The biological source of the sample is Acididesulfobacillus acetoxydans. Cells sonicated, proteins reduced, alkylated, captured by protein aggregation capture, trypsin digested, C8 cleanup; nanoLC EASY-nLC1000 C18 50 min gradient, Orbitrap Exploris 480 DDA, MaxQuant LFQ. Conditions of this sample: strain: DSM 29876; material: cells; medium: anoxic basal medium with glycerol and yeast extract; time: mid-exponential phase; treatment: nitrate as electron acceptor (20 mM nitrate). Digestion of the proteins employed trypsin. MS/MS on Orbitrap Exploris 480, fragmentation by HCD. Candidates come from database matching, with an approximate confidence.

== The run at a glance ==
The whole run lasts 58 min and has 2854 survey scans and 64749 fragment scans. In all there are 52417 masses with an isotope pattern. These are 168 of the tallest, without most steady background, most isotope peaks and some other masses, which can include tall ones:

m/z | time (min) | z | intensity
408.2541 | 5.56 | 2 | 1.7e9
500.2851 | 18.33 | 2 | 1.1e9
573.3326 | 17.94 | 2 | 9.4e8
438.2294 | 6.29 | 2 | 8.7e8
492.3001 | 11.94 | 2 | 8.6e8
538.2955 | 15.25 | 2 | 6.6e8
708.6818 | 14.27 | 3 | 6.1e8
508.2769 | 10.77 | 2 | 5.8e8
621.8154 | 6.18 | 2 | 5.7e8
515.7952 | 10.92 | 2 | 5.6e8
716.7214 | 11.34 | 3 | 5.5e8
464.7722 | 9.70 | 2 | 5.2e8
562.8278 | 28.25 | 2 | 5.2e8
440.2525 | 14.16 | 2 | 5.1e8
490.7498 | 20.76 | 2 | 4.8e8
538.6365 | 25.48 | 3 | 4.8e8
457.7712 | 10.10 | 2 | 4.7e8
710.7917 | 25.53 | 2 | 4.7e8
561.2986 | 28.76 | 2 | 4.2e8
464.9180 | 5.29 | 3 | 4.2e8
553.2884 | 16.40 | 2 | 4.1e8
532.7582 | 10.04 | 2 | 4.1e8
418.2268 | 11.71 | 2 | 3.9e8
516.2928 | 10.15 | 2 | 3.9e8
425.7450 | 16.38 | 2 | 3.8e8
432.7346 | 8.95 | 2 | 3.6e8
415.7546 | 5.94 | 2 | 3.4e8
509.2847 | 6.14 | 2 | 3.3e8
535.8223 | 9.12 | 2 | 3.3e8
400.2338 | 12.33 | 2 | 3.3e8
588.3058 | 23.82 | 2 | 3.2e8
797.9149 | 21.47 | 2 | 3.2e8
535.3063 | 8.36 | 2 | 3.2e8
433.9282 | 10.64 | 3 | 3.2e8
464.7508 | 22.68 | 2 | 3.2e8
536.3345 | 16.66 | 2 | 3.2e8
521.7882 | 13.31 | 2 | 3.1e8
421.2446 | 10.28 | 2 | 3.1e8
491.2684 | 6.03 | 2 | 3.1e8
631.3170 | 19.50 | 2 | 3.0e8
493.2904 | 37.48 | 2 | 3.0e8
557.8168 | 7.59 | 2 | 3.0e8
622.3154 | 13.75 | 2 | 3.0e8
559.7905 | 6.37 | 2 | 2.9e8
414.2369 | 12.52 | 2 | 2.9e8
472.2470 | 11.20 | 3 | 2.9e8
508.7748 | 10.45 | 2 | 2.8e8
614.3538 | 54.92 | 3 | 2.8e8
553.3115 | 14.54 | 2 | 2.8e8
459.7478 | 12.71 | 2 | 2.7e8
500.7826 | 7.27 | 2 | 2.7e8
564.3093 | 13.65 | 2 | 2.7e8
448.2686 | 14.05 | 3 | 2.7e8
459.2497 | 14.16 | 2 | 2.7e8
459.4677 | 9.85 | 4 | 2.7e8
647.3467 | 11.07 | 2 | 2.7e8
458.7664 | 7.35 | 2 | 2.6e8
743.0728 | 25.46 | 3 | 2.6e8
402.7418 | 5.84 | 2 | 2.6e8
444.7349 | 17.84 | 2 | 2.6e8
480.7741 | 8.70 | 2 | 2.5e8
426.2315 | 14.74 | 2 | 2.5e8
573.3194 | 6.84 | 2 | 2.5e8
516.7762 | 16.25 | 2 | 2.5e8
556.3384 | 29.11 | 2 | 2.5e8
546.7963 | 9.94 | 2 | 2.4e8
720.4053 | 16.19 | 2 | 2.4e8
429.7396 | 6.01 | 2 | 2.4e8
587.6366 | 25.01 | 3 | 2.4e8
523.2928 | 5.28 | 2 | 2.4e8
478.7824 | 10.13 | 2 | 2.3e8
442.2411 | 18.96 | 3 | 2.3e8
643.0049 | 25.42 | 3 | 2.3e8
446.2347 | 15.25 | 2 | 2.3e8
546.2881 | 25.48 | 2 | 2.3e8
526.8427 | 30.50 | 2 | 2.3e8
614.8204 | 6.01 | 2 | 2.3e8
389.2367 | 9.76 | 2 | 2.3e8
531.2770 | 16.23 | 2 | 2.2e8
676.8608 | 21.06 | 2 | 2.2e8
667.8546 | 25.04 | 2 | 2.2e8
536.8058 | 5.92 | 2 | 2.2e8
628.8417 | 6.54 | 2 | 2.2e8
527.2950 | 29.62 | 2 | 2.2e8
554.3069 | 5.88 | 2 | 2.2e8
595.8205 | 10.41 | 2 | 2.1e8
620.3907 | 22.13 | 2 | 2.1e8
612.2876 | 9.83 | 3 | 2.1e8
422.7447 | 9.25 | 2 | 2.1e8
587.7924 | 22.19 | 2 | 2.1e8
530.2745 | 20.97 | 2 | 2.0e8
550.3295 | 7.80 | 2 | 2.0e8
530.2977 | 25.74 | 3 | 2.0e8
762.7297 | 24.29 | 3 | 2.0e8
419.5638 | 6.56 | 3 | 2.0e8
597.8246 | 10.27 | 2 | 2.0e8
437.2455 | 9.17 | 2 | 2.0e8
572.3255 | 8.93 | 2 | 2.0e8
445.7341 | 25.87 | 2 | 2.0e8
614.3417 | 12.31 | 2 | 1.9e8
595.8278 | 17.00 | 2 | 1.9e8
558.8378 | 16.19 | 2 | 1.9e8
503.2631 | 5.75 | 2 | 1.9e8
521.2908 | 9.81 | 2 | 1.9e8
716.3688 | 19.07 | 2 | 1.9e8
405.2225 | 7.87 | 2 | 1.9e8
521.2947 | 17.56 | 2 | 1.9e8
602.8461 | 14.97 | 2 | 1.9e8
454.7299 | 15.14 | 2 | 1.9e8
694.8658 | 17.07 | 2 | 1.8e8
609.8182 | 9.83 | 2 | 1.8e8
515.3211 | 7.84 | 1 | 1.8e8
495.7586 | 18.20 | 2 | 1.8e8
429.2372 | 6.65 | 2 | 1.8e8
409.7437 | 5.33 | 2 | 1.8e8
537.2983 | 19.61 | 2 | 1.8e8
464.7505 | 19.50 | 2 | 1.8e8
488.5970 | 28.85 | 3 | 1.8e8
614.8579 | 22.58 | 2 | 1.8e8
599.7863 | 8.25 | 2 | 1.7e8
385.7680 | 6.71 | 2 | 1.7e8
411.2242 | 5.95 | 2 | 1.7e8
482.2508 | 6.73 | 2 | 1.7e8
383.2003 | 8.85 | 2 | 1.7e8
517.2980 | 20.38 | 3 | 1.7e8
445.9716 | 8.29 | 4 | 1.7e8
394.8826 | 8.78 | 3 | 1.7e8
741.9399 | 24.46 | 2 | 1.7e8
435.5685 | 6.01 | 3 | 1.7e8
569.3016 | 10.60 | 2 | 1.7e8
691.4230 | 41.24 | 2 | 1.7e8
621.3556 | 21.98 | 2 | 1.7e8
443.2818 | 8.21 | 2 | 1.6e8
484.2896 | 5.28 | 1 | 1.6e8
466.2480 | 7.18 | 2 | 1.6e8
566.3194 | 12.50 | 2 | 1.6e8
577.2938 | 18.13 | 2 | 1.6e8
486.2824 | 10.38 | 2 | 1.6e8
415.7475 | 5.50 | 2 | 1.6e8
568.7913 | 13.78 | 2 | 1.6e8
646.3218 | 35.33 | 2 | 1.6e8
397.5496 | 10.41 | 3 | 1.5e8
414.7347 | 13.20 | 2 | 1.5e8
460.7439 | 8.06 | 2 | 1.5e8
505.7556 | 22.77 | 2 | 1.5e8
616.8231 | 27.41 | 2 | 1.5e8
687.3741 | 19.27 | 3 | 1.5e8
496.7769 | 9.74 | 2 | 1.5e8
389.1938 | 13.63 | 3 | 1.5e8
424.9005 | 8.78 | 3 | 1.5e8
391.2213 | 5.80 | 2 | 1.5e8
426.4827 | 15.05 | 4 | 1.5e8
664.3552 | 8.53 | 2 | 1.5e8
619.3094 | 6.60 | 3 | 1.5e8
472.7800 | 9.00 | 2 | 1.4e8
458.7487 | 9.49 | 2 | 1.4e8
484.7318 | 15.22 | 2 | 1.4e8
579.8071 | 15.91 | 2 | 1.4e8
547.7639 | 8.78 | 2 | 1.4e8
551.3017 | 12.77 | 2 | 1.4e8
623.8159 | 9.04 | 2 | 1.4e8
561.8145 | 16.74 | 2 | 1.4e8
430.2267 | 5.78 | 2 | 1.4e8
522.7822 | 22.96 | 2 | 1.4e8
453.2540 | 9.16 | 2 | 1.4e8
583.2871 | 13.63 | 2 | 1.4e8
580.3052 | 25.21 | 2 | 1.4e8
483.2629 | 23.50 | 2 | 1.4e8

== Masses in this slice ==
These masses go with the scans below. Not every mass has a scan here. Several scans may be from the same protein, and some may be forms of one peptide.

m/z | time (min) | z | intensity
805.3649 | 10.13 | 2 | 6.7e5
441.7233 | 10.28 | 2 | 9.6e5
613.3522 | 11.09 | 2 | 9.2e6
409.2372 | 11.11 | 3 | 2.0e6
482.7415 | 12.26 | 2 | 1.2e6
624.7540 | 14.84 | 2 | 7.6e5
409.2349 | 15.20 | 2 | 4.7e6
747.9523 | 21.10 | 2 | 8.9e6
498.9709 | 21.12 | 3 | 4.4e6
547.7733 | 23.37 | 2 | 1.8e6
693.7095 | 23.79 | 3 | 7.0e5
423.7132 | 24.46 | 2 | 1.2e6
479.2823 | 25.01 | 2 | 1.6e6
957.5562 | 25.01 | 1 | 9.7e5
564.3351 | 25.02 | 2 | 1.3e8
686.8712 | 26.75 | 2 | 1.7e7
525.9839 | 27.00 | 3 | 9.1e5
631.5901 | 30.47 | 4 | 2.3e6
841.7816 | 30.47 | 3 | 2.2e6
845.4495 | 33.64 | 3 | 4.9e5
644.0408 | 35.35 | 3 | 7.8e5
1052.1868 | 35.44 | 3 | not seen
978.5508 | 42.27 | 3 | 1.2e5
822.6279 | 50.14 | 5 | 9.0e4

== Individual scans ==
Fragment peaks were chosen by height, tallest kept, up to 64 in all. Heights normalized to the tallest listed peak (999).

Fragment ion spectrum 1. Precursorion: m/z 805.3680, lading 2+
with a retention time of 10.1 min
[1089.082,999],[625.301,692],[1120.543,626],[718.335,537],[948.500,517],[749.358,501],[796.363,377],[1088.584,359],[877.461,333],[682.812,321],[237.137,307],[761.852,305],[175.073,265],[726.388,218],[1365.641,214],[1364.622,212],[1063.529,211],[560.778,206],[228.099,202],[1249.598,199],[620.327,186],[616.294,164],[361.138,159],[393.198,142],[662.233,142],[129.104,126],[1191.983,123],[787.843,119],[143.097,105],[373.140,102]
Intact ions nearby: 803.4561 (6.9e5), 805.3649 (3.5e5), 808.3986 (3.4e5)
Fragment matches: b(2) at 175.073; b(3)-H2O at 228.099; b(4) at 361.138; int. ADEG at 373.140; y(3) at 393.198; y(10)²⁺ at 560.778; y(11)-H2O²⁺ at 616.294; y(5) at 620.327; y(11)²⁺ at 625.301; b(7) at 662.233; y(12)²⁺ at 682.812; y(13)²⁺ at 718.335; y(6) at 749.358; y(14)²⁺ at 761.852; parent-H2O²⁺ at 796.363; y(7) at 877.461; y(8) at 948.500; y(9) at 1063.529; y(10) at 1120.543; y(11) at 1249.598; y(12) at 1364.622
Possible sequences:
- SSADEGDAKENLMSR (prob. 99%)
From: DNA gyrase subunit A (gyrA, A0A8S0Y1R4)

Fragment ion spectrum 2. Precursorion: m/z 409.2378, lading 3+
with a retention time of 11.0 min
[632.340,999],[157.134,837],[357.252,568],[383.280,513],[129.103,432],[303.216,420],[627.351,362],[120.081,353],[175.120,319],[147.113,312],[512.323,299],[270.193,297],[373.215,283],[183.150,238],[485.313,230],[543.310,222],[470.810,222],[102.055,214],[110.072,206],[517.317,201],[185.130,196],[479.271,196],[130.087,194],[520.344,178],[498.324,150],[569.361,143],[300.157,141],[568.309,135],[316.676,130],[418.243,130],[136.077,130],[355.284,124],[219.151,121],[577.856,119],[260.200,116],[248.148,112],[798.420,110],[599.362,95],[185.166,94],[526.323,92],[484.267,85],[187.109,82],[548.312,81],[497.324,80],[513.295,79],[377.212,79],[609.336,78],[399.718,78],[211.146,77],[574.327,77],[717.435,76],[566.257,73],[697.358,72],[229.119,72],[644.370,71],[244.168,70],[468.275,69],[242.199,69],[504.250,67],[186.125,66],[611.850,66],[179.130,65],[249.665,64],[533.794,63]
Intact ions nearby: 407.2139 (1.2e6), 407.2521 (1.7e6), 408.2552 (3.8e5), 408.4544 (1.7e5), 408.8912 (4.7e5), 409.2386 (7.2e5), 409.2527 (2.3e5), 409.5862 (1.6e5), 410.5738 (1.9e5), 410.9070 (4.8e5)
Fragment matches: E immonium at 102.055; y(1)-H2O at 129.103; y(1)-NH3 at 130.087; y(1) at 147.113; y(3)²⁺ at 179.130; a(2) at 242.199; b(4)-NH3²⁺ at 248.148; y(2) at 260.200; b(2) at 270.193; a(3) at 355.284; y(3) at 357.252; b(3) at 383.280; y(5) at 485.313; b(4) at 512.323; y(6) at 599.362; b(5)-H2O at 609.336; b(5) at 627.351; y(7)-NH3 at 697.358; b(7) at 798.420
Possible sequences:
- RILEDNGAPIK (prob. 99%)
From: Pyruvate kinase (DEACI_2592, A0A8S0WZE6)

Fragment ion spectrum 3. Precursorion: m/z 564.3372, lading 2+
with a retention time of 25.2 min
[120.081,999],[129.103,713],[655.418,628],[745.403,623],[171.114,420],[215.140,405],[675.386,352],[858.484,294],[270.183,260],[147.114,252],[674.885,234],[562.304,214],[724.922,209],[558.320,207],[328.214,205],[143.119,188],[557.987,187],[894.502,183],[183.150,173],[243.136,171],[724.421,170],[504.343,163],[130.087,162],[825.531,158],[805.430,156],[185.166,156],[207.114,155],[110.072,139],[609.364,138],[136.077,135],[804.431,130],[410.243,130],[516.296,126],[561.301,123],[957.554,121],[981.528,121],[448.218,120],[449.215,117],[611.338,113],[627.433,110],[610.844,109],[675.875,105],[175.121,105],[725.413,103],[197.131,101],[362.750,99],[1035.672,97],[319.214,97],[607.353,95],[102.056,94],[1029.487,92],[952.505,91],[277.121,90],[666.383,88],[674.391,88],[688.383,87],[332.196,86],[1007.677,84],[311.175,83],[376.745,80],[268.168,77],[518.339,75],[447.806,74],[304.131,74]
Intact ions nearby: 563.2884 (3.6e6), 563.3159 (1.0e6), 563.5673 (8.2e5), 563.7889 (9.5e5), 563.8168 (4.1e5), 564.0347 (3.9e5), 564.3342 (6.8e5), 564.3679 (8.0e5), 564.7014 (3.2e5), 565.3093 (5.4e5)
Fragment matches: F immonium at 120.081; a(2) at 143.119; b(2) at 171.114; y(1) at 175.121; b(3) at 270.183; y(4) at 516.296; y(6) at 688.383; y(7) at 745.403; y(8) at 858.484; y(9) at 957.554
Possible sequences:
- AVVLGATPFPR (prob. 99%)
From: Pyruvate kinase (DEACI_2592, A0A8S0WZE6)

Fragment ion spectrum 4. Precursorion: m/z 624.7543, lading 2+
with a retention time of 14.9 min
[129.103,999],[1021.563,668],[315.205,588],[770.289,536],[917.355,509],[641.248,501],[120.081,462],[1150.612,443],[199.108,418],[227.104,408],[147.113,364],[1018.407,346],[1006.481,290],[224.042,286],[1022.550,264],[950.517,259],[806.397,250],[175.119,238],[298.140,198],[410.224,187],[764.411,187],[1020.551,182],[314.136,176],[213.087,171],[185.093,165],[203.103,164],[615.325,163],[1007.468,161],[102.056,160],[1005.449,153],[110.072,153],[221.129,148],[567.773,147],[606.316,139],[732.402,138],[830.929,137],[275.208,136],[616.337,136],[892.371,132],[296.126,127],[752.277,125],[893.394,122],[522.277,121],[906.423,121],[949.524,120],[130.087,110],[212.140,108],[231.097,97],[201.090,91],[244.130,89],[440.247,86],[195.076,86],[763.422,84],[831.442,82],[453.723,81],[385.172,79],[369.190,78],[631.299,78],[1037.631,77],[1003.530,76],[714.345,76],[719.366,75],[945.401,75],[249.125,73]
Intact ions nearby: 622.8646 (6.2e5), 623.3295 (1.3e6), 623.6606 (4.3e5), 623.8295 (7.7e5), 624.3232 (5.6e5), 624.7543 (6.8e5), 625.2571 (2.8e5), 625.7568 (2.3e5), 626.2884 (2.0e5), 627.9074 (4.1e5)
Fragment matches: no ion series assigned
Possible sequences: no peptide assigned

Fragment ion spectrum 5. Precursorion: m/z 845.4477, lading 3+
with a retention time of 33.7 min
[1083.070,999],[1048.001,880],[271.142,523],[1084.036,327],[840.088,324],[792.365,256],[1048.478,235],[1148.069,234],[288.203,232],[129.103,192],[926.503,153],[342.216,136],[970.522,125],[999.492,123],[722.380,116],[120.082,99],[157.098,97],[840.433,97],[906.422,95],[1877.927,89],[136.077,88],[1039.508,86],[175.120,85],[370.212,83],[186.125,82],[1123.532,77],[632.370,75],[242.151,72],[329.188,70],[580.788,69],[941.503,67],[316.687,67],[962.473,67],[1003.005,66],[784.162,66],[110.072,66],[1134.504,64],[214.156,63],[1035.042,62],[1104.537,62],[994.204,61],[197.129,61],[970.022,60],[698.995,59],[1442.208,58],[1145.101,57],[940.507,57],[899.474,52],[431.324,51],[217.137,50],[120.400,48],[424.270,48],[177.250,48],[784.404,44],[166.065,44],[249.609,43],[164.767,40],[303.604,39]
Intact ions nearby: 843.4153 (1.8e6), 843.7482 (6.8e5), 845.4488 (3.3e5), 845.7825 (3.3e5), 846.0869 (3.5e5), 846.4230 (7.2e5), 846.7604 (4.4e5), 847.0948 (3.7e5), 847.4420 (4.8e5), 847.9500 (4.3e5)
Fragment matches: a(2) at 129.103; b(2) at 157.098; y(1) at 175.120; b(3) at 271.142; y(2) at 288.203; a(4) at 342.216; b(4) at 370.212; y(16)²⁺ at 926.503; y(17)²⁺ at 970.022; y(17)²⁺ M+1 at 970.522; y(19)²⁺ at 1083.070
Possible sequences:
- GVNVPESPIELPAVTERDIDDIR (prob. 90%)
From: Pyruvate kinase (DEACI_2592, A0A8S0WZE6)

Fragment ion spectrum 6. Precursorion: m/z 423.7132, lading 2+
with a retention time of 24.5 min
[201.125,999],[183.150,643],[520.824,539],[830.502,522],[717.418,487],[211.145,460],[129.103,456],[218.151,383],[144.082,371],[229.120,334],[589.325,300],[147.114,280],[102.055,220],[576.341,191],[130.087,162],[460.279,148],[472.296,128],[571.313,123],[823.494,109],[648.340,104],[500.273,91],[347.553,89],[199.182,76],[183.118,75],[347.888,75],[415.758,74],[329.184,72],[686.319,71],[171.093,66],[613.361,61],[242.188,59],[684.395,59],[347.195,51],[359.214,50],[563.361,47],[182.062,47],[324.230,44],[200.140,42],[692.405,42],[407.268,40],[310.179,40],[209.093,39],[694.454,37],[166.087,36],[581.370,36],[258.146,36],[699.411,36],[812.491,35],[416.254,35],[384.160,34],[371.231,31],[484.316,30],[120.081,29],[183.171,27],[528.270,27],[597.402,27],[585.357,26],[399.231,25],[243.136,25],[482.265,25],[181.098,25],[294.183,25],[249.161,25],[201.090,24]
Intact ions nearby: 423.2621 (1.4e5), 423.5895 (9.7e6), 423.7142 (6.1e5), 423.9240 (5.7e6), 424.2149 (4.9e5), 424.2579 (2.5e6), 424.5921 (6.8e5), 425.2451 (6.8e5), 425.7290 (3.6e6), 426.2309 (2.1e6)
Fragment matches: no ion series assigned
Possible sequences: unidentified

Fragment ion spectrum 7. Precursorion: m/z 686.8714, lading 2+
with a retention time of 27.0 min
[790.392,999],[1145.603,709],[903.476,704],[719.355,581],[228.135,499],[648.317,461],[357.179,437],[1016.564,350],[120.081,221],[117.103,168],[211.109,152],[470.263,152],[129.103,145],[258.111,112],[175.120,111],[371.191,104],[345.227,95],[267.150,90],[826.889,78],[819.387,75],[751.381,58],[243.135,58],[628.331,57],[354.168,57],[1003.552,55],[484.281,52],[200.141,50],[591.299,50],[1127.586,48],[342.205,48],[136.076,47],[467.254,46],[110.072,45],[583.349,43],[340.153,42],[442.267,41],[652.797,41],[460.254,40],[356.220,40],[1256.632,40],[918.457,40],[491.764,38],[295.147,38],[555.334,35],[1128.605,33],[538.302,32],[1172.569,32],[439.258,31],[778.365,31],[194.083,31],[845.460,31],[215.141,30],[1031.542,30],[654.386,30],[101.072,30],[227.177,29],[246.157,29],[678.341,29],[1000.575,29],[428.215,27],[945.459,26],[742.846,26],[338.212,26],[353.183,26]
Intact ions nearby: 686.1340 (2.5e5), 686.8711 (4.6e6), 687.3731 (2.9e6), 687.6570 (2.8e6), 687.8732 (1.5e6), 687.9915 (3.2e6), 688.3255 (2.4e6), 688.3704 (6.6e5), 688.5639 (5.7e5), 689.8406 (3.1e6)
Fragment matches: Q immonium at 101.072; y(1) at 175.120; a(2) at 200.141; b(2)-NH3 at 211.109; int. EL-CO at 215.141; int. LL at 227.177; b(2) at 228.135; int. EL at 243.135; y(2) at 246.157; int. QE at 258.111; int. ELL-H2O at 338.212; b(3)-NH3 at 340.153; y(3) at 345.227; int. ELL at 356.220; b(3) at 357.179; a(4) at 442.267; y(4) at 460.254; b(4) at 470.263; int. QELL at 484.281; b(5) at 583.349; y(5) at 591.299; y(12)-H2O²⁺ at 628.331; y(6) at 648.317; b(6) at 654.386; y(7) at 719.355; y(8) at 790.392; y(9) at 903.476; y(10) at 1016.564; b(11) at 1127.586; y(11) at 1145.603; y(12)-NH3 at 1256.632
Possible sequences:
- VQELLAAGMDVAR (prob. 99%)
From: Pyruvate kinase (DEACI_2592, A0A8S0WZE6)

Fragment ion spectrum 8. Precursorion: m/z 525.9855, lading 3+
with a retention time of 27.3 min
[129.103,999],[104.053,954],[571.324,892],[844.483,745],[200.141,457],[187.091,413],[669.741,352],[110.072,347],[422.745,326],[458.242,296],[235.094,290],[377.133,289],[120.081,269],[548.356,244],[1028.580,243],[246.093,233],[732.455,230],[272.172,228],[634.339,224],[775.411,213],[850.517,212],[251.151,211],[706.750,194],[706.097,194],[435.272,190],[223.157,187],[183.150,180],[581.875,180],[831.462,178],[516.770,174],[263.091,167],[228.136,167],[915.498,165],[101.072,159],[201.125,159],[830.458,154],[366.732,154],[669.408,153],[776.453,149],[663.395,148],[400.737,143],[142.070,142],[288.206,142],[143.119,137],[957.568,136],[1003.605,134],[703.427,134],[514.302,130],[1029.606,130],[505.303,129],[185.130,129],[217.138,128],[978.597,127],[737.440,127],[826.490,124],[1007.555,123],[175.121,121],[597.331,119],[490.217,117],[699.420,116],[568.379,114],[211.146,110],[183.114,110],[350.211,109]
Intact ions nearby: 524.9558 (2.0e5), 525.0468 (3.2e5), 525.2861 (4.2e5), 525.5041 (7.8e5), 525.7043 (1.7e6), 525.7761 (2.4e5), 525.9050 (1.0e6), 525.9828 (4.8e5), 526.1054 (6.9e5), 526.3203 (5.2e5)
Fragment matches: H immonium at 110.072; y(1) at 175.121; a(2) at 223.157; b(2) at 251.151; y(2) at 288.206; y(6)²⁺ at 350.211; y(7)²⁺ at 400.737; b(4) at 435.272; y(8)²⁺ at 458.242; y(4) at 514.302; b(5) at 548.356; y(5) at 571.324; y(12)²⁺ at 663.395; y(6) at 699.420; y(8) at 915.498; y(9) at 1028.580
Possible sequences:
- HLALILDTKGPEIR (prob. 90%)
From: Pyruvate kinase (DEACI_2592, A0A8S0WZE6)

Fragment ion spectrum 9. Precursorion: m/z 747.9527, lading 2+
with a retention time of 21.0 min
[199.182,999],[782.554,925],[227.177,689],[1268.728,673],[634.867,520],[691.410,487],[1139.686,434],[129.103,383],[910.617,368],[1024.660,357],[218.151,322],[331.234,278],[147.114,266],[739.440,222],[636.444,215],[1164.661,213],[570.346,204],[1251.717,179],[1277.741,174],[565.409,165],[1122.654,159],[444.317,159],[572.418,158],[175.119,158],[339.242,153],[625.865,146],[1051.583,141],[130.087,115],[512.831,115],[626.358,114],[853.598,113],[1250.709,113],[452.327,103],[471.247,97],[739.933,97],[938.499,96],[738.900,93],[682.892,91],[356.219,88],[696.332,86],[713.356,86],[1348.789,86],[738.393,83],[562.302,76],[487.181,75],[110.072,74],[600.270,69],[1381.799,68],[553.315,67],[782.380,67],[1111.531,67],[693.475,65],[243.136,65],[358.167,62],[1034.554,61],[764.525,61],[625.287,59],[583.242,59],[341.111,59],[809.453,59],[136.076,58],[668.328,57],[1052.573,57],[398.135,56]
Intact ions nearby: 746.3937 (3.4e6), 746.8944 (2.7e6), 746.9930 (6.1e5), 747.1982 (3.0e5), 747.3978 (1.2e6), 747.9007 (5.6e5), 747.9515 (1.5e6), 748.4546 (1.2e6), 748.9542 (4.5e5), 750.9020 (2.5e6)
Fragment matches: y(1)-H2O at 129.103; y(1)-NH3 at 130.087; y(1) at 147.114; a(2) at 199.182; y(2) at 218.151; b(2) at 227.177; int. LE at 243.136; y(3) at 331.234; int. PIK at 339.242; b(3) at 356.219; y(4) at 444.317; int. PIKI at 452.327; b(4) at 471.247; y(10)²⁺ at 512.831; int. PIKII at 565.409; y(11)²⁺ at 570.346; y(5) at 572.418; b(6)-NH3 at 625.287; y(12)-H2O²⁺ at 625.865; y(12)-NH3²⁺ at 626.358; y(12)²⁺ at 634.867; int. PIKIIA at 636.444; y(13)-NH3²⁺ at 682.892; y(13)²⁺ at 691.410; b(7) at 713.356; parent-NH3²⁺ at 739.440; y(7) at 782.554; y(8) at 853.598; y(9) at 910.617; y(10) at 1024.660; b(10)-NH3 at 1034.554; b(10) at 1051.583; y(11)-NH3 at 1122.654; y(11) at 1139.686; b(11) at 1164.661; y(12)-H2O at 1250.709; y(12) at 1268.728; b(12) at 1277.741; b(13) at 1348.789; y(13) at 1381.799
Possible sequences:
- ILEDNGAPIKIIAK (prob. 99%)
From: Pyruvate kinase (DEACI_2592, A0A8S0WZE6)

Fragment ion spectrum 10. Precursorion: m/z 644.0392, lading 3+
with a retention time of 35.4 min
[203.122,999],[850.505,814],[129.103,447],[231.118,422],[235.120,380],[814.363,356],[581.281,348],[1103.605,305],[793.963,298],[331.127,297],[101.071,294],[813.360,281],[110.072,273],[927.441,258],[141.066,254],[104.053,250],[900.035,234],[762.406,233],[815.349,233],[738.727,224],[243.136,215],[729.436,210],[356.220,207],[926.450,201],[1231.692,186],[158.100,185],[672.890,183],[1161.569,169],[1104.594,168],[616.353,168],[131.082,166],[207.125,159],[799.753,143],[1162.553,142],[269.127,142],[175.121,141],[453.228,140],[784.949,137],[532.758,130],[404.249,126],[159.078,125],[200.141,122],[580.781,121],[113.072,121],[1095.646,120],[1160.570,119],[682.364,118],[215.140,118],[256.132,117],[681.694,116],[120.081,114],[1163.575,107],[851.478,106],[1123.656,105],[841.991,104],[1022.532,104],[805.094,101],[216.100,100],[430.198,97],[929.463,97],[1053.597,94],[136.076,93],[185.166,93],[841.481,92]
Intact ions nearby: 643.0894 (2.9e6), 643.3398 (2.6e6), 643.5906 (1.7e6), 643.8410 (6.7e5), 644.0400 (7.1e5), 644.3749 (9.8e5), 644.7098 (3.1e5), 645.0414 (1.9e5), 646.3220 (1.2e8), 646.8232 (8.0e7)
Fragment matches: M immonium at 104.053; y(1)-H2O at 129.103; a(2) at 203.122; b(2) at 231.118; int. LEI at 356.220; y(3) at 404.249; y(10)²⁺ at 616.353; y(11)²⁺ at 672.890; y(12)²⁺ at 729.436; y(13)-H2O²⁺ at 784.949; y(13)²⁺ at 793.963; y(14)-H2O²⁺ at 841.481; y(14)-NH3²⁺ at 841.991; y(14)²⁺ at 850.505; y(15)²⁺ at 900.035; y(9) at 1103.605; y(10) at 1231.692
Possible sequences:
- MVLEIIKTELNEIKEK (prob. 99%)
From: DNA gyrase subunit A (gyrA, A0A8S0Y1R4)

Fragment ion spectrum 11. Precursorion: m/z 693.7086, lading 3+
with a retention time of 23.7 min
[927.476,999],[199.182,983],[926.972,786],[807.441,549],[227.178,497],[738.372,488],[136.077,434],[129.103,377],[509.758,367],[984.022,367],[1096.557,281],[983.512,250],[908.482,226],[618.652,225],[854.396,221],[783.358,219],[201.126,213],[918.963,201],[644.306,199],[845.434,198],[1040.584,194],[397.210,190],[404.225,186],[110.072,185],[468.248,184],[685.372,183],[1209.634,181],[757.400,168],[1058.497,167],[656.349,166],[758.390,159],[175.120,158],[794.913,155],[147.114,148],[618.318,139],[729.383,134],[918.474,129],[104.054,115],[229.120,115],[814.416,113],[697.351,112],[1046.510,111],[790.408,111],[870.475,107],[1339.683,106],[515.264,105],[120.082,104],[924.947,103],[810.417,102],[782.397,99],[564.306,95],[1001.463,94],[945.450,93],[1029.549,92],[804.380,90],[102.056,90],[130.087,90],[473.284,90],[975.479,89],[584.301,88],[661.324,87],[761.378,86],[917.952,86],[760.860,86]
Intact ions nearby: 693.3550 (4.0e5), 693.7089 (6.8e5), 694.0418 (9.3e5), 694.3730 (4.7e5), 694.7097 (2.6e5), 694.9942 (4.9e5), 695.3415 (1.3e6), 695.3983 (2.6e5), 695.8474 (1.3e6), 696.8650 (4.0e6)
Fragment matches: E immonium at 102.056; M immonium at 104.054; H immonium at 110.072; y(1)-H2O at 129.103; y(1)-NH3 at 130.087; Y immonium at 136.077; y(1) at 147.114; a(2) at 199.182; b(2) at 227.178; y(3) at 397.210; y(7)²⁺ at 404.225; y(4) at 468.248; b(4)-H2O at 473.284; int. YTLH at 515.264; y(16)³⁺ at 618.318; y(16)³⁺ M+1 at 618.652; y(12)-NH3²⁺ at 661.324; b(12)²⁺ at 685.372; y(13)²⁺ at 738.372; y(7)-NH3 at 790.408; y(14)²⁺ at 794.913; y(7) at 807.441; y(15)²⁺ at 845.434; b(7) at 870.475; y(8) at 908.482; y(16)-NH3²⁺ at 918.474; y(16)²⁺ at 926.972; y(16)²⁺ M+1 at 927.476; y(17)²⁺ at 983.512; y(17)²⁺ M+1 at 984.022; b(9) at 1040.584; y(10) at 1096.557; y(11) at 1209.634
Possible sequences:
- ILYTLHELGMTPNKAYSK (prob. 99%)
From: DNA gyrase subunit A (gyrA, A0A8S0Y1R4)

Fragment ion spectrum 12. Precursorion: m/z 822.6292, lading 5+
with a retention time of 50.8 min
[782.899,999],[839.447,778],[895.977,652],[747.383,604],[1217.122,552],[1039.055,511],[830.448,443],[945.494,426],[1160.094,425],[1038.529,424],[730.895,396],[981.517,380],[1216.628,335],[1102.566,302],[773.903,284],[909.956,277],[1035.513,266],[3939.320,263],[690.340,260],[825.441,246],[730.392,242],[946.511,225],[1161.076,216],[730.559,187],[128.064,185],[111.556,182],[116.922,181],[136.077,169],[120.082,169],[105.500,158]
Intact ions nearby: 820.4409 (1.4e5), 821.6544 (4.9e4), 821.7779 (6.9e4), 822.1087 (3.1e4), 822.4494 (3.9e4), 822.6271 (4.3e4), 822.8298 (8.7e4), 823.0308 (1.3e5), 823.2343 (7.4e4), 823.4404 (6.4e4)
Fragment matches: F immonium at 120.082; y(14)²⁺ at 730.392; y(14)²⁺ M+1 at 730.895; b(14)²⁺ at 747.383; y(15)²⁺ at 773.903; b(15)²⁺ at 782.899; y(16)²⁺ at 830.448; b(16)²⁺ at 839.447; b(17)²⁺ at 895.977; y(18)²⁺ at 945.494; y(20)²⁺ at 1038.529; y(22)²⁺ at 1102.566; b(23)²⁺ at 1160.094; y(24)²⁺ at 1216.628; b(24)-NH3²⁺ at 1217.122
Possible sequences:
- QPRPTRAEASDVANAILDGADAVMLSGETAAGRFPVEAVR (prob. 90%)
From: Pyruvate kinase (DEACI_2592, A0A8S0WZE6)

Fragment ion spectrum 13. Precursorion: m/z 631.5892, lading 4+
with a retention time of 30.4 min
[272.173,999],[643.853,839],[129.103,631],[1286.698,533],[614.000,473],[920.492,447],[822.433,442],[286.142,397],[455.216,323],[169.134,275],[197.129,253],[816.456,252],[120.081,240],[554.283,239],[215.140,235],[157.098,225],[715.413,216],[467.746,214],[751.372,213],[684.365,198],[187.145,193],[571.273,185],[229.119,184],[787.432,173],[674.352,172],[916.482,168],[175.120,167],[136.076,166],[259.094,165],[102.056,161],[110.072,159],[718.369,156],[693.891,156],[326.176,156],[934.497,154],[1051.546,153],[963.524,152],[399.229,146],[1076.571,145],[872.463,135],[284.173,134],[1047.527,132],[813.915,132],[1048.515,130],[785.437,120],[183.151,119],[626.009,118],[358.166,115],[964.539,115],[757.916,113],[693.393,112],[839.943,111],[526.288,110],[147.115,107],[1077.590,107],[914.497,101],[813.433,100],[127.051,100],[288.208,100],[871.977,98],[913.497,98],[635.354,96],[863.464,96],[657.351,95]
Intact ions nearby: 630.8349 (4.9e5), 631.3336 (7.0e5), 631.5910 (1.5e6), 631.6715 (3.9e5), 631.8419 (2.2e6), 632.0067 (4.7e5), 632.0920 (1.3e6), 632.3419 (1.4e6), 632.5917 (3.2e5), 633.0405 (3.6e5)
Fragment matches: E immonium at 102.056; H immonium at 110.072; y(1)-H2O at 129.103; Y immonium at 136.076; y(1) at 147.115; y(2) at 284.173; b(3) at 286.142; int. PVE at 326.176; int. VEE at 358.166; int. LGVE at 399.229; int. PVEE at 455.216; int. PVEEV at 554.283; b(6) at 571.273; y(15)³⁺ at 614.000; y(10)-NH3²⁺ at 635.354; y(10)²⁺ at 643.853; y(5) at 657.351; b(7) at 684.365; y(11)²⁺ at 693.393; y(11)²⁺ M+1 at 693.891; y(12)²⁺ at 757.916; y(6) at 785.437; y(13)-H2O²⁺ at 813.433; y(13)-NH3²⁺ at 813.915; y(13)²⁺ at 822.433; y(14)-NH3²⁺ at 863.464; y(14)²⁺ at 871.977; y(7) at 913.497; y(7) M+1 at 914.497; y(15)²⁺ at 920.492; y(8) at 1076.571; y(10) at 1286.698
Possible sequences:
- GDLGVEIPVEEVPLYQKEMIHK (prob. 99%)
From: Pyruvate kinase (DEACI_2592, A0A8S0WZE6)

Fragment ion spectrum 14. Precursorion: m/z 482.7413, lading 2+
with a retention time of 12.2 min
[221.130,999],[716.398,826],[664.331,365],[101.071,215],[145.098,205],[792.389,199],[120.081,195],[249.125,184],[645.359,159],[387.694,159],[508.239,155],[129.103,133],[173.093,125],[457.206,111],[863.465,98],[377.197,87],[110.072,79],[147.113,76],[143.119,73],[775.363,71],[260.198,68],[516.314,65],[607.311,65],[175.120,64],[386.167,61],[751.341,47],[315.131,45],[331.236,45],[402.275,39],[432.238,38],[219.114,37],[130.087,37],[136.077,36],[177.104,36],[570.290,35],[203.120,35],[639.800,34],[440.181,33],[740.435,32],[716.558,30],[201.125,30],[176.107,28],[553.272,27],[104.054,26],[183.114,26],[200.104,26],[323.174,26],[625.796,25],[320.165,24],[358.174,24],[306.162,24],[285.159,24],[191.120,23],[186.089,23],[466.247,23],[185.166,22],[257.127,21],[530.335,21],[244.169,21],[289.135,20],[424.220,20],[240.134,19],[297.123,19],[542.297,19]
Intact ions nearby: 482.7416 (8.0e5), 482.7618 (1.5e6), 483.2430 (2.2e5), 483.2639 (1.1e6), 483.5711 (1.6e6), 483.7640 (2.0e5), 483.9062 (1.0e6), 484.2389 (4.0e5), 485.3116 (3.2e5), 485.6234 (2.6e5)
Fragment matches: Q immonium at 101.071; M immonium at 104.054; a(2) at 145.098; b(2) at 173.093; y(1) at 175.120; int. AQG at 257.127; int. QGV at 285.159; y(2)-NH3 at 289.135; y(2) at 306.162; b(4) at 358.174; y(3) at 377.197; y(4) at 508.239; y(5) at 607.311; y(6) at 664.331; y(7)-NH3 at 775.363; y(7) at 792.389
Possible sequences:
- TAQGVMAMR (prob. 99%)
From: DNA gyrase subunit A (gyrA, A0A8S0Y1R4)
Likely also present: TFAENAAIK [z=2] - y(1) at 147.113; b(2) at 249.125; y(2) at 260.198; b(3) at 320.165; y(3) at 331.236; y(4) at 402.275; y(5) at 516.314; y(6) at 645.359; y(7) at 716.398; y(8) at 863.465

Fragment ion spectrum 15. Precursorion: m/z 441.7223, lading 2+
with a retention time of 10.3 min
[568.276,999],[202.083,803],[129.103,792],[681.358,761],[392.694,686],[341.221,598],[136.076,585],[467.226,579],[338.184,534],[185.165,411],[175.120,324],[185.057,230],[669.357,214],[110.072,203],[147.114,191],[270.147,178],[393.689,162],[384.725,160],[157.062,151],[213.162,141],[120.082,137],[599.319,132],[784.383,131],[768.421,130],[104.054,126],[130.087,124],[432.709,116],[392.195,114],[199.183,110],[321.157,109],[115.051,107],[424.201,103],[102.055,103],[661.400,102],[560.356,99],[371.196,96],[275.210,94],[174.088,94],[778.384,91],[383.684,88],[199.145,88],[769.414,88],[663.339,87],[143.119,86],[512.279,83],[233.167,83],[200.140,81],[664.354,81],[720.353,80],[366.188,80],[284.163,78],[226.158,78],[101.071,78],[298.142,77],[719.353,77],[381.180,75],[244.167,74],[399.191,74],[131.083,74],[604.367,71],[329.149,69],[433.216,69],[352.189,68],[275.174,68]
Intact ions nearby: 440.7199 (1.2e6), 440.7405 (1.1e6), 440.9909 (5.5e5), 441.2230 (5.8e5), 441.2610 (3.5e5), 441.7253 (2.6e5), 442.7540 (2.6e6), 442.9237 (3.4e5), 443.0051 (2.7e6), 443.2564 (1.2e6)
Fragment matches: E immonium at 102.055; Y immonium at 136.076; a(2) at 174.088; y(1) at 175.120; b(2)-NH3 at 185.057; b(2) at 202.083; b(3)-NH3 at 298.142; y(2)-NH3 at 321.157; y(2) at 338.184; b(4)-NH3 at 399.191; y(3) at 467.226; y(4) at 568.276; y(5) at 681.358; y(6)-NH3 at 778.384
Possible sequences:
- SNLTEYR (prob. 99%)
From: DNA gyrase subunit A (gyrA, A0A8S0Y1R4)

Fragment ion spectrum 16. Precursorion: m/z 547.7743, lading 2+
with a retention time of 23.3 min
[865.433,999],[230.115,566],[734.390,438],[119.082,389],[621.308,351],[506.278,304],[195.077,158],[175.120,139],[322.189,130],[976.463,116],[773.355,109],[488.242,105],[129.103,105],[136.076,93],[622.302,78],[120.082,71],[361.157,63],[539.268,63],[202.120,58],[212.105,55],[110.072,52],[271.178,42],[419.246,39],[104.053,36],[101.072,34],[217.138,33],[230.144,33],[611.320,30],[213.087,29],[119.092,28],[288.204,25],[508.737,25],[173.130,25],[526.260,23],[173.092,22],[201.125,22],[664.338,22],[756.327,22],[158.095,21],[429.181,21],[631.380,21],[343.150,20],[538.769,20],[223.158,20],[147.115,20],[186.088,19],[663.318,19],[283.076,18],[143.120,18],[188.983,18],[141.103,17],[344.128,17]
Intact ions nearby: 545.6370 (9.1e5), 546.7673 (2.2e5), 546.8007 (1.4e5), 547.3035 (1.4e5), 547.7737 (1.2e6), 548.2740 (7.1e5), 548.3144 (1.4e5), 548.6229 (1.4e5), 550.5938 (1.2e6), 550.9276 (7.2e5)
Fragment matches: Q immonium at 101.072; M immonium at 104.053; y(1)-NH3 at 158.095; y(1) at 175.120; a(2) at 202.120; b(2)-H2O at 212.105; b(2)-NH3 at 213.087; b(2) at 230.115; y(2)-NH3 at 271.178; y(2) at 288.204; b(3)-NH3 at 344.128; b(3) at 361.157; y(3) at 419.246; y(8)-H2O²⁺ at 488.242; y(4) at 506.278; parent-H2O²⁺ at 538.769; y(5) at 621.308; y(6) at 734.390; y(7) at 865.433; y(8)-NH3 at 976.463
Possible sequences:
- TQMLDSMIR (prob. 99%)
From: Pyruvate kinase (DEACI_2592, A0A8S0WZE6)

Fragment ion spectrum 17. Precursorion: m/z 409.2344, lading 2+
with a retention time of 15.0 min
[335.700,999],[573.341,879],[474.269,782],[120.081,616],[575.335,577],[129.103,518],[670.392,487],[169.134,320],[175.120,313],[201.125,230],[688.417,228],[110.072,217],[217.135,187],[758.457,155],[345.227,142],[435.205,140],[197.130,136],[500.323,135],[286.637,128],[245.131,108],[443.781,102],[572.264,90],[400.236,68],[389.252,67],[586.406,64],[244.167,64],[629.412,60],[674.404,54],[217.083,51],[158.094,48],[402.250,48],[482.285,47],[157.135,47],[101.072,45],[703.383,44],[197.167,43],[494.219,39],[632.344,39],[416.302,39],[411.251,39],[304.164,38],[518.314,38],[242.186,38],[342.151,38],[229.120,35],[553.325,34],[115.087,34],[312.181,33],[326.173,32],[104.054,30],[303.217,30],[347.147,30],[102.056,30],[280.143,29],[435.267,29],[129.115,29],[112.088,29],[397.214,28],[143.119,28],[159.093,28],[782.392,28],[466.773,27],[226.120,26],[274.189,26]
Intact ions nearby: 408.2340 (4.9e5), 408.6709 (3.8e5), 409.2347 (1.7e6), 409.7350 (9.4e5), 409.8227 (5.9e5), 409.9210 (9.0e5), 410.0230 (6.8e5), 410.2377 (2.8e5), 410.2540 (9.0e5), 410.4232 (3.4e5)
Fragment matches: E immonium at 102.056; R-NH3 immonium at 112.088; F immonium at 120.081; R immonium at 129.115; y(1)-NH3 at 158.094; int. PV-CO at 169.134; y(1) at 175.120; int. PV at 197.130; int. VE-CO at 201.125; a(2) at 217.135; int. VE at 229.120; b(2) at 245.131; y(2) at 274.189; int. PVE at 326.173; y(6)²⁺ at 335.700; y(3) at 345.227; y(4) at 474.269; y(5) at 573.341; y(6) at 670.392
Possible sequences:
- FPVEAVR (prob. 95%)
From: Pyruvate kinase (DEACI_2592, A0A8S0WZE6)
Likely also present: AAHVLKQEMLAAGGDAAVHR [z=5] - b(3) at 280.143; y(2) at 312.181; y(3) at 411.251; y(4) at 482.285; y(5) at 553.325; y(8) at 782.392

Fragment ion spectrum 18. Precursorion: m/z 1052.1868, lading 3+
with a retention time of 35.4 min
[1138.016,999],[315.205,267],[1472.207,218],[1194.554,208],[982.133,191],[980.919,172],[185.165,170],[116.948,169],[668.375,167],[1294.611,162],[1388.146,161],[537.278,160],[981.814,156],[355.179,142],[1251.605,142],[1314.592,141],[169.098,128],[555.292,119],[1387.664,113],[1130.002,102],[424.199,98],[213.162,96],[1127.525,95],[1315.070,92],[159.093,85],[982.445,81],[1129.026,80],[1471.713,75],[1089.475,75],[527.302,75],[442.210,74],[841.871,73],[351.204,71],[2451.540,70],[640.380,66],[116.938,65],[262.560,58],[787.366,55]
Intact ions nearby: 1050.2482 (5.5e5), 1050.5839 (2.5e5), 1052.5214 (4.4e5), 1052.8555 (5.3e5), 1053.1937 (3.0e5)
Fragment matches: y(10) at 1127.525; y(26)²⁺ at 1314.592
Possible sequences:
- GITLAAGDVVVGMDVAGESGDLLTMTENGYAK (prob. 55%)
From: DNA gyrase subunit A (gyrA, A0A8S0Y1R4), if the peptide is right

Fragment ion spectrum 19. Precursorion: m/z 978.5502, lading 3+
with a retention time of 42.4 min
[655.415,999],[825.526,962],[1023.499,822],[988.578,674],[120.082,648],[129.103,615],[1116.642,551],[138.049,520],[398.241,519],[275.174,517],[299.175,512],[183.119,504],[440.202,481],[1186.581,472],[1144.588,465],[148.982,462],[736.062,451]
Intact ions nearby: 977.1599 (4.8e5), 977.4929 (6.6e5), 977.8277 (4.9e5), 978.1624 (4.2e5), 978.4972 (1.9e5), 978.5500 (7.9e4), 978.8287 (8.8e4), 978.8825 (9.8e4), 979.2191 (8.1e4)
Fragment matches: y(1)-H2O at 129.103; y(3) at 275.174; b(4) at 299.175; b(5) at 398.241; y(7) at 655.415; y(9) at 825.526; y(10) at 988.578; y(11) at 1116.642
Possible sequences:
- AGAVVVEEGGLTSHAAIAALQYGIPAIVGAK (prob. 60%)
From: Pyruvate kinase (DEACI_2592, A0A8S0WZE6), if the peptide is right

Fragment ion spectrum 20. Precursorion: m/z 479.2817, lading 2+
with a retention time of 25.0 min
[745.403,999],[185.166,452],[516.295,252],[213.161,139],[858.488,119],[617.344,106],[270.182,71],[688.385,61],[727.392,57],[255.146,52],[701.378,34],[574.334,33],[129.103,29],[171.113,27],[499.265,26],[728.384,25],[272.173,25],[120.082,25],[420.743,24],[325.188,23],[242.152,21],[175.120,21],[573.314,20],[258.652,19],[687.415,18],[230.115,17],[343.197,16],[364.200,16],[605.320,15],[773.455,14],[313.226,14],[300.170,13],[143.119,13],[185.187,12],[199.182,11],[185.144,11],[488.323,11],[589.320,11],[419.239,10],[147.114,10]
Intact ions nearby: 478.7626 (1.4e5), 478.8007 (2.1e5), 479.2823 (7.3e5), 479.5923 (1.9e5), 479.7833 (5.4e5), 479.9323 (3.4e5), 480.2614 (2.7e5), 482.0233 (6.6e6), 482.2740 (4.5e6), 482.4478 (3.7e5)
Relative to scan 3, the neutral mass is about 170.11 Da lighter. The two peak together, so the shorter may have broken off the longer in the ion source. Shared peaks include that scan's y(1), y(4), y(6), y(7) and y(8).
Fragment matches: F immonium at 120.082; int. LG-CO at 143.119; int. LG at 171.113; y(1) at 175.120; a(2) at 185.166; b(2) at 213.161; int. GAT at 230.115; int. LGA at 242.152; y(2)-NH3 at 255.146; y(4)²⁺ at 258.652; b(3) at 270.182; y(2) at 272.173; y(5)-H2O²⁺ at 300.170; int. LGAT at 343.197; y(7)-H2O²⁺ at 364.200; y(3) at 419.239; y(8)-H2O²⁺ at 420.743; y(4)-NH3 at 499.265; y(4) at 516.295; y(5) at 617.344; y(6) at 688.385; y(7)-H2O at 727.392; y(7)-NH3 at 728.384; y(7) at 745.403; y(8) at 858.488
Possible sequences:
- VLGATPFPR (prob. 99%)
From: Pyruvate kinase (DEACI_2592, A0A8S0WZE6)

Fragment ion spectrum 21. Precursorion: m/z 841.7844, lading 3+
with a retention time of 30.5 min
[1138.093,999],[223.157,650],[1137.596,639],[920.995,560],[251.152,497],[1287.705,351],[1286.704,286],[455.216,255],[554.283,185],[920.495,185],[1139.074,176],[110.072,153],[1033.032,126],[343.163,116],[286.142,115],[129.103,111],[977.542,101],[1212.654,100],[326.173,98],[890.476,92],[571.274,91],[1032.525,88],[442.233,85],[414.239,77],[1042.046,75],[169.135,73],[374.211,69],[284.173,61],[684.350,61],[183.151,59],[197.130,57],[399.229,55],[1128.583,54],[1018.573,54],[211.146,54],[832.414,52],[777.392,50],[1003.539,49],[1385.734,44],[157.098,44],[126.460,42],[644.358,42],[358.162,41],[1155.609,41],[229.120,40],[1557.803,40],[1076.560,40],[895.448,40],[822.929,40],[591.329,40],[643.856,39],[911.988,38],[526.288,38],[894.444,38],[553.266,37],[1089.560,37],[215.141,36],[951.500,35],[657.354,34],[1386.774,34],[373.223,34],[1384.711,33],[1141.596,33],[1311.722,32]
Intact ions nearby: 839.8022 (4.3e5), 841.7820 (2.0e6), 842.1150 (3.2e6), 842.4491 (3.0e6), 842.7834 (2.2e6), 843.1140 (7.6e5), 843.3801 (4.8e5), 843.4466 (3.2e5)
The same neutral mass as scan 13, at another charge and at about the same time. Recurring here: that scan's b(6), b(7), y(2), y(5), y(8), y(10), y(10)²⁺ and y(15)²⁺.
Fragment matches: H immonium at 110.072; y(1)-H2O at 129.103; y(2) at 284.173; b(3) at 286.142; b(4) at 343.163; a(5) at 414.239; b(5) at 442.233; b(6)-H2O at 553.266; b(6) at 571.274; y(10)²⁺ at 643.856; y(10)²⁺ M+1 at 644.358; y(5) at 657.354; b(7) at 684.350; y(15)-NH3²⁺ at 911.988; y(15)²⁺ at 920.495; y(17)-NH3²⁺ at 1033.032; y(8) at 1076.560; y(10) at 1286.704; y(10) M+1 at 1287.705
Possible sequences:
- GDLGVEIPVEEVPLYQKEMIHK (prob. 90%)
From: Pyruvate kinase (DEACI_2592, A0A8S0WZE6)
Likely also present: HIPIYLTEDMVGHKLGEFAPTR [z=3] - b(2) at 251.152; y(3) at 373.223; y(5) at 591.329; y(7) at 777.392; y(8) at 890.476; y(9) at 1018.573; y(11) at 1212.654; y(12) at 1311.722; y(14) at 1557.803

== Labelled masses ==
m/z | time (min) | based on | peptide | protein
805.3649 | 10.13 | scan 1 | SSADEGDAKENLMSR | gyrA
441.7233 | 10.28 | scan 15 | SNLTEYR | gyrA
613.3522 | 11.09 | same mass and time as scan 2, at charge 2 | RILEDNGAPIK | Pyruvate kinase (A0A8S0WZE6)
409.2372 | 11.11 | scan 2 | RILEDNGAPIK | Pyruvate kinase (A0A8S0WZE6)
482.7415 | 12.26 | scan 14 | TAQGVMAMR | gyrA
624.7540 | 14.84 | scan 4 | unknown | -
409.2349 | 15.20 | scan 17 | FPVEAVR | Pyruvate kinase (A0A8S0WZE6)
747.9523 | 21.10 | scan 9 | ILEDNGAPIKIIAK | Pyruvate kinase (A0A8S0WZE6)
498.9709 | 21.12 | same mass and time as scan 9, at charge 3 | ILEDNGAPIKIIAK | Pyruvate kinase (A0A8S0WZE6)
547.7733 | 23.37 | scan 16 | TQMLDSMIR | Pyruvate kinase (A0A8S0WZE6)
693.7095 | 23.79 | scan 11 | ILYTLHELGMTPNKAYSK | gyrA
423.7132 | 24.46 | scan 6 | unknown | -
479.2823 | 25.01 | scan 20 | VLGATPFPR | Pyruvate kinase (A0A8S0WZE6)
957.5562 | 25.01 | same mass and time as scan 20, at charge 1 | VLGATPFPR | Pyruvate kinase (A0A8S0WZE6)
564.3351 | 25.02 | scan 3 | AVVLGATPFPR | Pyruvate kinase (A0A8S0WZE6)
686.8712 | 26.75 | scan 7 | VQELLAAGMDVAR | Pyruvate kinase (A0A8S0WZE6)
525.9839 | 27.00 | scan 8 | HLALILDTKGPEIR | Pyruvate kinase (A0A8S0WZE6)
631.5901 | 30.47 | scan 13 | GDLGVEIPVEEVPLYQKEMIHK | Pyruvate kinase (A0A8S0WZE6)
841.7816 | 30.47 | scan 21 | GDLGVEIPVEEVPLYQKEMIHK | Pyruvate kinase (A0A8S0WZE6)
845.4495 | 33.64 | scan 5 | GVNVPESPIELPAVTERDIDDIR | Pyruvate kinase (A0A8S0WZE6)
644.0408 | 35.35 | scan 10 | MVLEIIKTELNEIKEK | gyrA
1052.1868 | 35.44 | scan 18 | GITLAAGDVVVGMDVAGESGDLLTMTENGYAK (uncertain) | gyrA, if the peptide is right
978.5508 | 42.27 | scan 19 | AGAVVVEEGGLTSHAAIAALQYGIPAIVGAK (uncertain) | Pyruvate kinase (A0A8S0WZE6), if the peptide is right
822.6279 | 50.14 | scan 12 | QPRPTRAEASDVANAILDGADAVMLSGETAAGRFPVEAVR | Pyruvate kinase (A0A8S0WZE6)

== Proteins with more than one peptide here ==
- Scans 1, 10, 11, 14 and 15: 5 peptides of DNA gyrase subunit A (gyrA, A0A8S0Y1R4). These scans cover residues 50-67, 401-415, 465-480, 724-730 and 786-794 of its 831 residues. Scan 18 may belong here too.
- Scans 2, 3, 5, 7, 8, 9, 12, 13, 16, 17, 20 and 21: 11 peptides of Pyruvate kinase (DEACI_2592, A0A8S0WZE6). These scans cover residues 20-32, 60-73, 156-178, 204-218, 243-264, 276-324 and 390-400 of its 577 residues. Scan 19 may belong here too.